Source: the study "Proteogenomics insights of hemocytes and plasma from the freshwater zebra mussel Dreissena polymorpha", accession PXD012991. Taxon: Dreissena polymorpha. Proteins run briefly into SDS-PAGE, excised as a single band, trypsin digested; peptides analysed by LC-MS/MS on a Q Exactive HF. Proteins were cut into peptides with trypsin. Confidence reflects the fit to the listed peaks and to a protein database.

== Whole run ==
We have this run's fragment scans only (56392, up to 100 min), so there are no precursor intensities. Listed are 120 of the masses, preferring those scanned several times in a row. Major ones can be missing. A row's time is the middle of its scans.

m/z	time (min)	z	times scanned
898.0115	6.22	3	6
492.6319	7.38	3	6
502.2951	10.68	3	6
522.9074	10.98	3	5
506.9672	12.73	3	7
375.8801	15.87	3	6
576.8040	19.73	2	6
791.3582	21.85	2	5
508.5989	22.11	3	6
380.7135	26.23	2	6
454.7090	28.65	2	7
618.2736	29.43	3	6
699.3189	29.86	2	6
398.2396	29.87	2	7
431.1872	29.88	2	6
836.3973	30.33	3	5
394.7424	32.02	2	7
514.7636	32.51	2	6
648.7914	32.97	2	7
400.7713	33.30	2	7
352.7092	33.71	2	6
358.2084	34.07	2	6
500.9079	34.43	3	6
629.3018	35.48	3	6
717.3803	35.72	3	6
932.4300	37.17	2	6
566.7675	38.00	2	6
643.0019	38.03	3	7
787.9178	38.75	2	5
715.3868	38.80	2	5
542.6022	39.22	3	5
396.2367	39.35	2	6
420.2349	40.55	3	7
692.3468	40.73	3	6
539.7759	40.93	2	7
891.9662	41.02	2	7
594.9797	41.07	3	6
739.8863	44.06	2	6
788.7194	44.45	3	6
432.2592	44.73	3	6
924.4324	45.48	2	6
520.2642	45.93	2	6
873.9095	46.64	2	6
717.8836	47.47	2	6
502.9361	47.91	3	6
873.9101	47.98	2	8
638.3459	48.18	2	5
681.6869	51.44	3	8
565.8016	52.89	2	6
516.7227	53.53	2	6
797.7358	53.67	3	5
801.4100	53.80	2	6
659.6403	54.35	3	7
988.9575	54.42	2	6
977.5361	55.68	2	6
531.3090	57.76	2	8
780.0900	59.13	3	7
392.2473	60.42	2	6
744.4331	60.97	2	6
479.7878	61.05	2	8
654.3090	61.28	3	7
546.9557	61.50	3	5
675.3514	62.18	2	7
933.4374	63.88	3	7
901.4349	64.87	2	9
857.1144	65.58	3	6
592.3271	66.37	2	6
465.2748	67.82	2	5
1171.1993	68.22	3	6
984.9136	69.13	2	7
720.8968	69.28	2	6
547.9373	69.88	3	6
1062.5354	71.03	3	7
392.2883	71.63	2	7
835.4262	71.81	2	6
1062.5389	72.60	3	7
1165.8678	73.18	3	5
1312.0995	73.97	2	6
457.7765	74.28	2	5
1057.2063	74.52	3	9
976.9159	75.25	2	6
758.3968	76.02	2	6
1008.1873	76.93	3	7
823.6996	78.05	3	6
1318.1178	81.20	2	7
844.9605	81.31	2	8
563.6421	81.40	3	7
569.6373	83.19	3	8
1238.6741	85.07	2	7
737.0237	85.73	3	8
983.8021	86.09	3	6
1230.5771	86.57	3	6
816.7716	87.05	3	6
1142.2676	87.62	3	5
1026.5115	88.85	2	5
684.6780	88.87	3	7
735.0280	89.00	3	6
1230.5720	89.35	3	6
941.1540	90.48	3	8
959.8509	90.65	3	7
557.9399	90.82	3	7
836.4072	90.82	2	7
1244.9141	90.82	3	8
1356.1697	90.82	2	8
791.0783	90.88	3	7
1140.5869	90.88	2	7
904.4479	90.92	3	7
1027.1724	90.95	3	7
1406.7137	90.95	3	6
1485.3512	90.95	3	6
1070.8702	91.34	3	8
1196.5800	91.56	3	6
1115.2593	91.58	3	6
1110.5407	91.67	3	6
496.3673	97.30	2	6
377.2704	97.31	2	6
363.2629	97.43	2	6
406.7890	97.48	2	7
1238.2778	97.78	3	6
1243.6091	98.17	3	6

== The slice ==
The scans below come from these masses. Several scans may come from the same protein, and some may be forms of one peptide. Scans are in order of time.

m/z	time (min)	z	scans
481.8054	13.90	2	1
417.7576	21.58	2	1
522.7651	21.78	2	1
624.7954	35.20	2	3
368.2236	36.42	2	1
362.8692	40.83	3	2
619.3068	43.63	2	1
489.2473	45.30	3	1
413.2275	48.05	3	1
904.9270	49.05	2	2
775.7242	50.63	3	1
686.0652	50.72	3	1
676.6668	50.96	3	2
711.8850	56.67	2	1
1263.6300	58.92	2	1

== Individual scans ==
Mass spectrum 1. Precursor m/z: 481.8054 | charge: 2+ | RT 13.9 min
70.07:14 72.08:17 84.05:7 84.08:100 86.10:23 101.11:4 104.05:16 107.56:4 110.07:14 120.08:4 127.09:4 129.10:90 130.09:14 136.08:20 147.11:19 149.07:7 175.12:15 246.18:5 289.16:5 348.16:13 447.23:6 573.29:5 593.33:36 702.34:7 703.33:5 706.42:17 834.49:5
Best hit: KKIPSYVK, 0.99
Source protein: E1 ubiquitin-activating enzyme (DPMN_121144, A0A9D4JP70)
Fragment matches:
70.07 14 immonium P
72.08 17 immonium V
84.05 7 unknown
84.08 100 immonium K-NH3
86.10 23 immonium L/I
101.11 4 a1
104.05 16 unknown
107.56 4 unknown
110.07 14 unknown
120.08 4 unknown
127.09 4 unknown
129.10 90 y1-H2O
130.09 14 y1-NH3
136.08 20 immonium Y
147.11 19 y1
149.07 7 unknown
175.12 15 unknown
246.18 5 y2
289.16 5 unknown
348.16 13 internal PSY
447.23 6 internal PSYV
573.29 5 unknown
593.33 36 y5
702.34 7 unknown
703.33 5 unknown
706.42 17 y6
834.49 5 unknown

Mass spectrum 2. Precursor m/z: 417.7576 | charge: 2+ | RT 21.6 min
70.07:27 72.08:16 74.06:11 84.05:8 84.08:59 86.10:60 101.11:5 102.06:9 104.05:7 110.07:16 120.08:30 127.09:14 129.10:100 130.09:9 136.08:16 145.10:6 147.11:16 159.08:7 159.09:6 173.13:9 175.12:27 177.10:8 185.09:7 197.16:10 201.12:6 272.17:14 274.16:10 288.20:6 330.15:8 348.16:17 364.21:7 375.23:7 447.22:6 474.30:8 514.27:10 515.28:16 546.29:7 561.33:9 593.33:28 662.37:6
Best hit: KIPSYVK, 0.90
Source protein: E1 ubiquitin-activating enzyme (DPMN_121144, A0A9D4JP70)
Fragment matches:
70.07 27 immonium P
72.08 16 immonium V
74.06 11 unknown
84.05 8 unknown
84.08 59 immonium K-NH3
86.10 60 immonium L/I
101.11 5 a1
102.06 9 unknown
104.05 7 unknown
110.07 16 unknown
120.08 30 unknown
127.09 14 unknown
129.10 100 y1-H2O
130.09 9 y1-NH3
136.08 16 immonium Y
145.10 6 unknown
147.11 16 y1
159.08 7 unknown
159.09 6 unknown
173.13 9 unknown
175.12 27 unknown
177.10 8 unknown
185.09 7 unknown
197.16 10 unknown
201.12 6 unknown
272.17 14 unknown
274.16 10 unknown
288.20 6 unknown
330.15 8 internal PSY-H2O
348.16 17 internal PSY
364.21 7 unknown
375.23 7 unknown
447.22 6 internal PSYV
474.30 8 unknown
514.27 10 unknown
515.28 16 unknown
546.29 7 unknown
561.33 9 unknown
593.33 28 y5
662.37 6 unknown

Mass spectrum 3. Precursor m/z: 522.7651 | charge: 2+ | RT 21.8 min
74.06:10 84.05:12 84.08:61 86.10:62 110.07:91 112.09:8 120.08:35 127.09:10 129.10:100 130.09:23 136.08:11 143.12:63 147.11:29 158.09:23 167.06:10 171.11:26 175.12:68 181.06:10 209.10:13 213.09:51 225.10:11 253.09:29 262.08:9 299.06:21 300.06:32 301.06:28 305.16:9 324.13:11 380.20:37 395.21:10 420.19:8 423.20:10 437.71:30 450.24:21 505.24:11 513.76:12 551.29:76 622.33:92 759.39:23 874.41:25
Best hit: AVDHATAFGR, 0.99
Source protein: VOC domain-containing protein (DPMN_010722, A0A9D4RZC1)
Fragment matches:
74.06 10 immonium T
84.05 12 unknown
84.08 61 unknown
86.10 62 unknown
110.07 91 immonium H
112.09 8 immonium R-NH3
120.08 35 immonium F
127.09 10 unknown
129.10 100 unknown
130.09 23 unknown
136.08 11 unknown
143.12 63 a2
147.11 29 unknown
158.09 23 y1-NH3
167.06 10 unknown
171.11 26 b2
175.12 68 y1
181.06 10 unknown
209.10 13 internal HA
213.09 51 unknown
225.10 11 internal DH-CO
253.09 29 internal DH
262.08 9 unknown
299.06 21 unknown
300.06 32 unknown
301.06 28 unknown
305.16 9 unknown
324.13 11 internal DHA
380.20 37 y7²⁺
395.21 10 a4
420.19 8 unknown
423.20 10 b4
437.71 30 y8²⁺
450.24 21 y4
505.24 11 unknown
513.76 12 parent-H2O²⁺
551.29 76 y5
622.33 92 y6
759.39 23 y7
874.41 25 y8

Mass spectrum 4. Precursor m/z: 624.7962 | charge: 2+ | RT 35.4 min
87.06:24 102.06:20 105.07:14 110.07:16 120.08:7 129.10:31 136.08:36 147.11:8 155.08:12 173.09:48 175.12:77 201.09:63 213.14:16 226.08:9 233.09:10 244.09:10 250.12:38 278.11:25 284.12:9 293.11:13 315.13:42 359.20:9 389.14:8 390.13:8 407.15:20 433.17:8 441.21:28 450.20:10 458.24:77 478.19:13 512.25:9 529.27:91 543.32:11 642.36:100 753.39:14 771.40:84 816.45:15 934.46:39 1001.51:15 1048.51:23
Best hit: AENYEIAPADR, 0.99
Source protein: E1 ubiquitin-activating enzyme (DPMN_121144, A0A9D4JP70)
Fragment matches:
87.06 24 immonium N
102.06 20 immonium E
105.07 14 unknown
110.07 16 unknown
120.08 7 unknown
129.10 31 unknown
136.08 36 immonium Y
147.11 8 unknown
155.08 12 unknown
173.09 48 a2
175.12 77 y1
201.09 63 b2
213.14 16 unknown
226.08 9 internal EN-H2O
233.09 10 unknown
244.09 10 internal EN
250.12 38 internal NY-CO
278.11 25 internal NY
284.12 9 internal PAD
293.11 13 internal YE
315.13 42 b3
359.20 9 unknown
389.14 8 unknown
390.13 8 unknown
407.15 20 internal ENY
433.17 8 unknown
441.21 28 y4-NH3
450.20 10 a4
458.24 77 y4
478.19 13 b4
512.25 9 y5-NH3
529.27 91 y5
543.32 11 unknown
642.36 100 y6
753.39 14 y7-H2O
771.40 84 y7
816.45 15 unknown
934.46 39 y8
1001.51 15 unknown
1048.51 23 y9

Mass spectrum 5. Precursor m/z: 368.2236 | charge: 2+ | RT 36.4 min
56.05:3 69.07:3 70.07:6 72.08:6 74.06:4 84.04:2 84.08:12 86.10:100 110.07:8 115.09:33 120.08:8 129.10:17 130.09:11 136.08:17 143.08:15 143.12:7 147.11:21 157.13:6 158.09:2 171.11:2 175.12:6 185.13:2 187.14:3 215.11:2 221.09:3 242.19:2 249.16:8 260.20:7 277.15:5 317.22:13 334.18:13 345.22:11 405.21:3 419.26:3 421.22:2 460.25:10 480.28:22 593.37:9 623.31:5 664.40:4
Best hit: AAIYGIK, 0.99
Source protein: E1 ubiquitin-activating enzyme (DPMN_121144, A0A9D4JP70)
Fragment matches:
56.05 3 unknown
69.07 3 unknown
70.07 6 unknown
72.08 6 unknown
74.06 4 unknown
84.04 2 unknown
84.08 12 immonium K-NH3
86.10 100 immonium L/I
110.07 8 unknown
115.09 33 a2
120.08 8 unknown
129.10 17 y1-H2O
130.09 11 y1-NH3
136.08 17 immonium Y
143.08 15 b2
143.12 7 internal GI-CO
147.11 21 y1
157.13 6 internal AI-CO
158.09 2 unknown
171.11 2 internal GI
175.12 6 unknown
185.13 2 internal AI
187.14 3 unknown
215.11 2 unknown
221.09 3 internal YG
242.19 2 y2-H2O
249.16 8 internal IY-CO
260.20 7 y2
277.15 5 internal IY
317.22 13 y3
334.18 13 internal IYG
345.22 11 unknown
405.21 3 internal AIYG
419.26 3 unknown
421.22 2 unknown
460.25 10 unknown
480.28 22 y4
593.37 9 y5
623.31 5 unknown
664.40 4 y6

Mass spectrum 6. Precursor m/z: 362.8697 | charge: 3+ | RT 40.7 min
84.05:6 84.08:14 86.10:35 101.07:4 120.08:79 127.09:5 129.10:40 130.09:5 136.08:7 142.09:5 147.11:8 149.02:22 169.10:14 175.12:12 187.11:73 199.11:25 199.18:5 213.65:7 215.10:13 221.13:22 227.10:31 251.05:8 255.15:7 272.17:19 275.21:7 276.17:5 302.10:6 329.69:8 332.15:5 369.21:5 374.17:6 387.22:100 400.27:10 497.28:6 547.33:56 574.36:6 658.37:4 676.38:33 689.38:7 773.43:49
Best hit: VDVPEFKPR, 0.99
Source protein: E1 ubiquitin-activating enzyme (DPMN_121144, A0A9D4JP70)
Fragment matches:
84.05 6 immonium E-H2O
84.08 14 immonium K-NH3
86.10 35 unknown
101.07 4 unknown
120.08 79 immonium F
127.09 5 unknown
129.10 40 unknown
130.09 5 unknown
136.08 7 unknown
142.09 5 unknown
147.11 8 unknown
149.02 22 unknown
169.10 14 unknown
175.12 12 y1
187.11 73 a2
199.11 25 internal PE-CO
199.18 5 unknown
213.65 7 unknown
215.10 13 b2
221.13 22 unknown
227.10 31 internal PE
251.05 8 unknown
255.15 7 y2-NH3
272.17 19 y2
275.21 7 unknown
276.17 5 internal FK
302.10 6 unknown
329.69 8 y5-H2O²⁺
332.15 5 unknown
369.21 5 unknown
374.17 6 internal PEF
387.22 100 y6²⁺
400.27 10 y3
497.28 6 unknown
547.33 56 y4
574.36 6 unknown
658.37 4 y5-H2O
676.38 33 y5
689.38 7 unknown
773.43 49 y6

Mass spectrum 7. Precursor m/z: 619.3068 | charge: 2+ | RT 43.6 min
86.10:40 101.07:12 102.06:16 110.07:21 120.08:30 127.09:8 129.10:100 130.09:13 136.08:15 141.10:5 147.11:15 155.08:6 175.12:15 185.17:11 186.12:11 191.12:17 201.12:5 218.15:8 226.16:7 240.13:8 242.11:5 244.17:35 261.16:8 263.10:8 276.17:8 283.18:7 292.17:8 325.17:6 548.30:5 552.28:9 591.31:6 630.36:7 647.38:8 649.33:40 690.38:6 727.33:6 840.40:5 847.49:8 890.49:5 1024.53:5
Best hit: no confident match

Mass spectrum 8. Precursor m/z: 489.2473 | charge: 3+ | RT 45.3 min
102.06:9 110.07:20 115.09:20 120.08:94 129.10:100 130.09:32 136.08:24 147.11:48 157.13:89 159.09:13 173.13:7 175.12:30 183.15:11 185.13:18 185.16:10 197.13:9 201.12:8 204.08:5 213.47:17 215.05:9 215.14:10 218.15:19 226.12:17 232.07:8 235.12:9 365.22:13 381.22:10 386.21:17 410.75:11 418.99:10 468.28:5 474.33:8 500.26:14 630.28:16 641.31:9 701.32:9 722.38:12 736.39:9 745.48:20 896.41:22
Best hit: AIAADKSEEWFAK, 0.90
Source protein: VOC domain-containing protein (DPMN_010722, A0A9D4RZC1)
Fragment matches:
102.06 9 immonium E
110.07 20 unknown
115.09 20 unknown
120.08 94 immonium F
129.10 100 y1-H2O
130.09 32 y1-NH3
136.08 24 unknown
147.11 48 y1
157.13 89 a2
159.09 13 immonium W
173.13 7 unknown
175.12 30 unknown
183.15 11 unknown
185.13 18 b2
185.16 10 unknown
197.13 9 unknown
201.12 8 y2-NH3
204.08 5 unknown
213.47 17 unknown
215.05 9 unknown
215.14 10 unknown
218.15 19 y2
226.12 17 unknown
232.07 8 unknown
235.12 9 unknown
365.22 13 y3
381.22 10 unknown
386.21 17 unknown
410.75 11 unknown
418.99 10 unknown
468.28 5 unknown
474.33 8 unknown
500.26 14 unknown
630.28 16 unknown
641.31 9 y11²⁺
701.32 9 unknown
722.38 12 unknown
736.39 9 unknown
745.48 20 unknown
896.41 22 y7

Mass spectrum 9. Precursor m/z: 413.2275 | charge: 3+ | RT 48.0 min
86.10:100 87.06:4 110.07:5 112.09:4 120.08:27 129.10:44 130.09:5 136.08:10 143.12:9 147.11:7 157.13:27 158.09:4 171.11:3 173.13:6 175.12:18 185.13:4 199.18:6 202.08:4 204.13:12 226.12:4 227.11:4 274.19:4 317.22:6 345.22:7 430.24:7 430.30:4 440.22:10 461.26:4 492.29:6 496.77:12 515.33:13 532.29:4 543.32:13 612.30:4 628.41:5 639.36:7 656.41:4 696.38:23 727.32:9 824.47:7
Best hit: AINDKGFFAVR, 0.99
Source protein: Uncharacterized protein (DPMN_055764, A0A9D4CT93)
Fragment matches:
86.10 100 immonium L/I
87.06 4 immonium N
110.07 5 unknown
112.09 4 immonium R-NH3
120.08 27 immonium F
129.10 44 unknown
130.09 5 unknown
136.08 10 unknown
143.12 9 internal AV-CO
147.11 7 unknown
157.13 27 a2
158.09 4 y1-NH3
171.11 3 internal AV
173.13 6 unknown
175.12 18 y1
185.13 4 b2
199.18 6 unknown
202.08 4 unknown
204.13 12 unknown
226.12 4 unknown
227.11 4 unknown
274.19 4 y2
317.22 6 unknown
345.22 7 y3
430.24 7 unknown
430.30 4 unknown
440.22 10 unknown
461.26 4 unknown
492.29 6 y4
496.77 12 unknown
515.33 13 unknown
532.29 4 unknown
543.32 13 unknown
612.30 4 unknown
628.41 5 unknown
639.36 7 y5
656.41 4 unknown
696.38 23 y6
727.32 9 unknown
824.47 7 y7

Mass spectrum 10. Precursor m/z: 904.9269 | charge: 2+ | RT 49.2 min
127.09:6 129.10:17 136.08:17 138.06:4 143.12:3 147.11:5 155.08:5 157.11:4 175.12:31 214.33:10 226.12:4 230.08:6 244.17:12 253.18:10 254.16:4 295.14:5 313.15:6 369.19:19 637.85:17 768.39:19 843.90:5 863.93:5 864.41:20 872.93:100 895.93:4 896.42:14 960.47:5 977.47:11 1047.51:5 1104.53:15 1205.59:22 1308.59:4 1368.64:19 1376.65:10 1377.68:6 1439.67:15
Best hit: GPSQAYTGSGYSITTYR, 0.99
Source protein: G-patch domain-containing protein (DPMN_106803, A0A9D4QKD7)
Fragment matches:
127.09 6 a2
129.10 17 unknown
136.08 17 immonium Y
138.06 4 unknown
143.12 3 unknown
147.11 5 unknown
155.08 5 b2
157.11 4 y1-H2O
175.12 31 y1
214.33 10 unknown
226.12 4 unknown
230.08 6 unknown
244.17 12 unknown
253.18 10 unknown
254.16 4 unknown
295.14 5 internal PSQ-H2O
313.15 6 internal PSQ
369.19 19 unknown
637.85 17 unknown
768.39 19 unknown
843.90 5 unknown
863.93 5 unknown
864.41 20 unknown
872.93 100 unknown
895.93 4 parent-H2O²⁺
896.42 14 parent-NH3²⁺
960.47 5 y8
977.47 11 unknown
1047.51 5 y9
1104.53 15 y10
1205.59 22 y11
1308.59 4 unknown
1368.64 19 y12
1376.65 10 unknown
1377.68 6 unknown
1439.67 15 y13

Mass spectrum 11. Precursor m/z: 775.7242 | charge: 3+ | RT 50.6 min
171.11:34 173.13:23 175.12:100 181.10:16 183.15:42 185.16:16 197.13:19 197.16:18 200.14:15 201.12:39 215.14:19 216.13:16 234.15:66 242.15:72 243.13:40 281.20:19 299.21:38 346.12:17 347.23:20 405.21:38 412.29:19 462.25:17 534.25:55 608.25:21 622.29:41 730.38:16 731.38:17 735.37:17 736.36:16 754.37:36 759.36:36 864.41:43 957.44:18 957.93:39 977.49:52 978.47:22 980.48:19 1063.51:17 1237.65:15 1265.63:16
Best hit: KAVLGYADNQC(cam)KLELC(cam)DISK, 0.99
Source protein: VOC domain-containing protein (DPMN_010722, A0A9D4RZC1)
Fragment matches:
171.11 34 unknown
173.13 23 unknown
175.12 100 unknown
181.10 16 unknown
183.15 42 unknown
185.16 16 unknown
197.13 19 unknown
197.16 18 unknown
200.14 15 b2
201.12 39 unknown
215.14 19 unknown
216.13 16 y2-H2O
234.15 66 y2
242.15 72 unknown
243.13 40 unknown
281.20 19 b3-H2O
299.21 38 b3
346.12 17 unknown
347.23 20 y3
405.21 38 unknown
412.29 19 b4
462.25 17 y4
534.25 55 unknown
608.25 21 unknown
622.29 41 y5
730.38 16 unknown
731.38 17 b13²⁺
735.37 17 y6
736.36 16 unknown
754.37 36 y12²⁺
759.36 36 unknown
864.41 43 y7
957.44 18 y16²⁺
957.93 39 unknown
977.49 52 y8
978.47 22 unknown
980.48 19 unknown
1063.51 17 y18²⁺
1237.65 15 unknown
1265.63 16 y10

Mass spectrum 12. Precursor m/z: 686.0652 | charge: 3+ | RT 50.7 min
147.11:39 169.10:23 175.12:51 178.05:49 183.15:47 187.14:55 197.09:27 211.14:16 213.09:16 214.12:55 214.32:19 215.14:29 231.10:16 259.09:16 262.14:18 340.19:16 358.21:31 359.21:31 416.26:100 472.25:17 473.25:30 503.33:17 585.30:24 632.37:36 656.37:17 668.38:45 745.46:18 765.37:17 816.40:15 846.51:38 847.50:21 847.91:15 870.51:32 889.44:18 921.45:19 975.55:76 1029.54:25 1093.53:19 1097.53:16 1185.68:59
Best hit: TLKLQGTQPIETLETVRK selected as M+1, 0.90
Source protein: E1 ubiquitin-activating enzyme (DPMN_121144, A0A9D4JP70)
Fragment matches:
147.11 39 y1
169.10 23 unknown
175.12 51 unknown
178.05 49 unknown
183.15 47 unknown
187.14 55 a2
197.09 27 unknown
211.14 16 unknown
213.09 16 unknown
214.12 55 unknown
214.32 19 unknown
215.14 29 b2
231.10 16 unknown
259.09 16 unknown
262.14 18 unknown
340.19 16 unknown
358.21 31 unknown
359.21 31 unknown
416.26 100 unknown
472.25 17 unknown
473.25 30 unknown
503.33 17 y4
585.30 24 unknown
632.37 36 y5
656.37 17 unknown
668.38 45 unknown
745.46 18 y6
765.37 17 unknown
816.40 15 unknown
846.51 38 y7
847.50 21 unknown
847.91 15 unknown
870.51 32 b8
889.44 18 unknown
921.45 19 unknown
975.55 76 y8
1029.54 25 unknown
1093.53 19 unknown
1097.53 16 unknown
1185.68 59 y10

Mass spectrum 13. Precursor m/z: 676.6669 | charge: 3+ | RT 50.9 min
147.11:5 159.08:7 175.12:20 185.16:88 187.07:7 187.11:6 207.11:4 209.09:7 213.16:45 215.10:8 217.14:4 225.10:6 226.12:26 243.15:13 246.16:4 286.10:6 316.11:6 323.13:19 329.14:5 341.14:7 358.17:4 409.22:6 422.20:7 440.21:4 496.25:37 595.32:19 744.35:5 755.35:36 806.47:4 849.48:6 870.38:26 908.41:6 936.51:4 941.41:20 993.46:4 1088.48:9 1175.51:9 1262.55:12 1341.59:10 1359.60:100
Best hit: VLVDNKPSSFADC(cam)VSYAR, 0.99
Source protein: E1 ubiquitin-activating enzyme (DPMN_121144, A0A9D4JP70)
Fragment matches:
147.11 5 unknown
159.08 7 internal AD-CO
175.12 20 y1
185.16 88 a2
187.07 7 internal AD
187.11 6 internal VS
207.11 4 unknown
209.09 7 unknown
213.16 45 b2
215.10 8 internal VD
217.14 4 unknown
225.10 6 unknown
226.12 26 unknown
243.15 13 internal NK
246.16 4 y2
286.10 6 unknown
316.11 6 unknown
323.13 19 unknown
329.14 5 internal VDN
341.14 7 unknown
358.17 4 internal DNK
409.22 6 y3
422.20 7 unknown
440.21 4 unknown
496.25 37 y4
595.32 19 y5
744.35 5 y13²⁺
755.35 36 y6
806.47 4 unknown
849.48 6 unknown
870.38 26 y7
908.41 6 unknown
936.51 4 unknown
941.41 20 y8
993.46 4 unknown
1088.48 9 y9
1175.51 9 y10
1262.55 12 y11
1341.59 10 y12-H2O
1359.60 100 y12

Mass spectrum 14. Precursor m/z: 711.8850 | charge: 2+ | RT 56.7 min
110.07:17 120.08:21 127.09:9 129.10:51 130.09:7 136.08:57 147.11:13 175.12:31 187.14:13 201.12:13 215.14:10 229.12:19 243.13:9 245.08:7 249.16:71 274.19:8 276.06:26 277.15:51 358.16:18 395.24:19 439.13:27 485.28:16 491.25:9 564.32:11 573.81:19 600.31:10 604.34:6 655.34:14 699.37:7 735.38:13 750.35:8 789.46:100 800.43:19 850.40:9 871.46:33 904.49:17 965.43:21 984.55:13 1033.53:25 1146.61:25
Best hit: LYLEDPKFIER, 0.99
Source protein: E1 ubiquitin-activating enzyme (DPMN_121144, A0A9D4JP70)
Fragment matches:
110.07 17 unknown
120.08 21 immonium F
127.09 9 unknown
129.10 51 unknown
130.09 7 unknown
136.08 57 immonium Y
147.11 13 unknown
175.12 31 y1
187.14 13 unknown
201.12 13 unknown
215.14 10 internal LE-CO
229.12 19 unknown
243.13 9 internal LE
245.08 7 internal ED
249.16 71 a2
274.19 8 unknown
276.06 26 unknown
277.15 51 b2
358.16 18 internal LED
395.24 19 y6²⁺
439.13 27 unknown
485.28 16 unknown
491.25 9 unknown
564.32 11 y4
573.81 19 y9²⁺
600.31 10 unknown
604.34 6 unknown
655.34 14 y10²⁺
699.37 7 unknown
735.38 13 unknown
750.35 8 unknown
789.46 100 y6
800.43 19 unknown
850.40 9 unknown
871.46 33 unknown
904.49 17 y7
965.43 21 unknown
984.55 13 unknown
1033.53 25 y8
1146.61 25 y9

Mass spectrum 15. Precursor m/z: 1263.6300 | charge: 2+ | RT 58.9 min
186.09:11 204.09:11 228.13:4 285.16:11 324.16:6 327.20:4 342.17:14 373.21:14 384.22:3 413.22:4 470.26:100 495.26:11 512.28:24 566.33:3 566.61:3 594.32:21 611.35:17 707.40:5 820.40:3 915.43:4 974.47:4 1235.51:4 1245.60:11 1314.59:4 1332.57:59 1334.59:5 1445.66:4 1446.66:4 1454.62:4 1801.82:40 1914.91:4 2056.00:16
Best hit: ANVQVVIPHLTESYSSSQDPPEK selected as M+1, 0.90
Source protein: E1 ubiquitin-activating enzyme (DPMN_121144, A0A9D4JP70)
Fragment matches:
186.09 11 b2
204.09 11 unknown
228.13 4 internal VQ
285.16 11 b3
324.16 6 internal PPE
327.20 4 internal VQV
342.17 14 unknown
373.21 14 y3
384.22 3 unknown
413.22 4 b4
470.26 100 y4
495.26 11 b5-NH3
512.28 24 b5
566.33 3 unknown
566.61 3 unknown
594.32 21 b6-NH3
611.35 17 b6
707.40 5 unknown
820.40 3 unknown
915.43 4 unknown
974.47 4 unknown
1235.51 4 unknown
1245.60 11 unknown
1314.59 4 unknown
1332.57 59 unknown
1334.59 5 unknown
1445.66 4 unknown
1446.66 4 unknown
1454.62 4 y13
1801.82 40 y16
1914.91 4 y17
2056.00 16 b19

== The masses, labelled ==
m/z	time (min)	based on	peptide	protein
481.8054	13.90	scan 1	KKIPSYVK	E1 ubiquitin-activating enzyme (A0A9D4JP70)
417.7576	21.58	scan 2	KIPSYVK	E1 ubiquitin-activating enzyme (A0A9D4JP70)
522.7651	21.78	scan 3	AVDHATAFGR	VOC domain-containing protein (A0A9D4RZC1)
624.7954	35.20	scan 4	AENYEIAPADR	E1 ubiquitin-activating enzyme (A0A9D4JP70)
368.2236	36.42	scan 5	AAIYGIK	E1 ubiquitin-activating enzyme (A0A9D4JP70)
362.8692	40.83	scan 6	VDVPEFKPR	E1 ubiquitin-activating enzyme (A0A9D4JP70)
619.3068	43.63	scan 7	unknown	-
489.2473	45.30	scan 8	AIAADKSEEWFAK	VOC domain-containing protein (A0A9D4RZC1)
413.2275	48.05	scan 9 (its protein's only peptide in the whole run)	AINDKGFFAVR	Uncharacterized protein (A0A9D4CT93) (rests on one peptide)
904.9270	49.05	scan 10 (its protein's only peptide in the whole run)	GPSQAYTGSGYSITTYR	G-patch domain-containing protein (A0A9D4QKD7) (rests on one peptide)
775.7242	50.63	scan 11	KAVLGYADNQC(cam)KLELC(cam)DISK	VOC domain-containing protein (A0A9D4RZC1)
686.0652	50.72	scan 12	TLKLQGTQPIETLETVRK selected as M+1	E1 ubiquitin-activating enzyme (A0A9D4JP70)
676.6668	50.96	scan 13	VLVDNKPSSFADC(cam)VSYAR	E1 ubiquitin-activating enzyme (A0A9D4JP70)
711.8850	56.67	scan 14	LYLEDPKFIER	E1 ubiquitin-activating enzyme (A0A9D4JP70)
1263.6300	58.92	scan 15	ANVQVVIPHLTESYSSSQDPPEK selected as M+1	E1 ubiquitin-activating enzyme (A0A9D4JP70)

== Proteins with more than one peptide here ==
- Scans 1, 2, 4, 5, 6, 12, 13, 14 and 15: 9 peptides of E1 ubiquitin-activating enzyme (DPMN_121144, A0A9D4JP70). These scans cover residues 597-619, 657-703, 765-771, 786-794, 865-875 and 1014-1021 of its 1047 residues.
- Scans 3, 8 and 11: 3 peptides of VOC domain-containing protein (DPMN_010722, A0A9D4RZC1). These scans cover residues 168-197 and 274-286 of its 294 residues.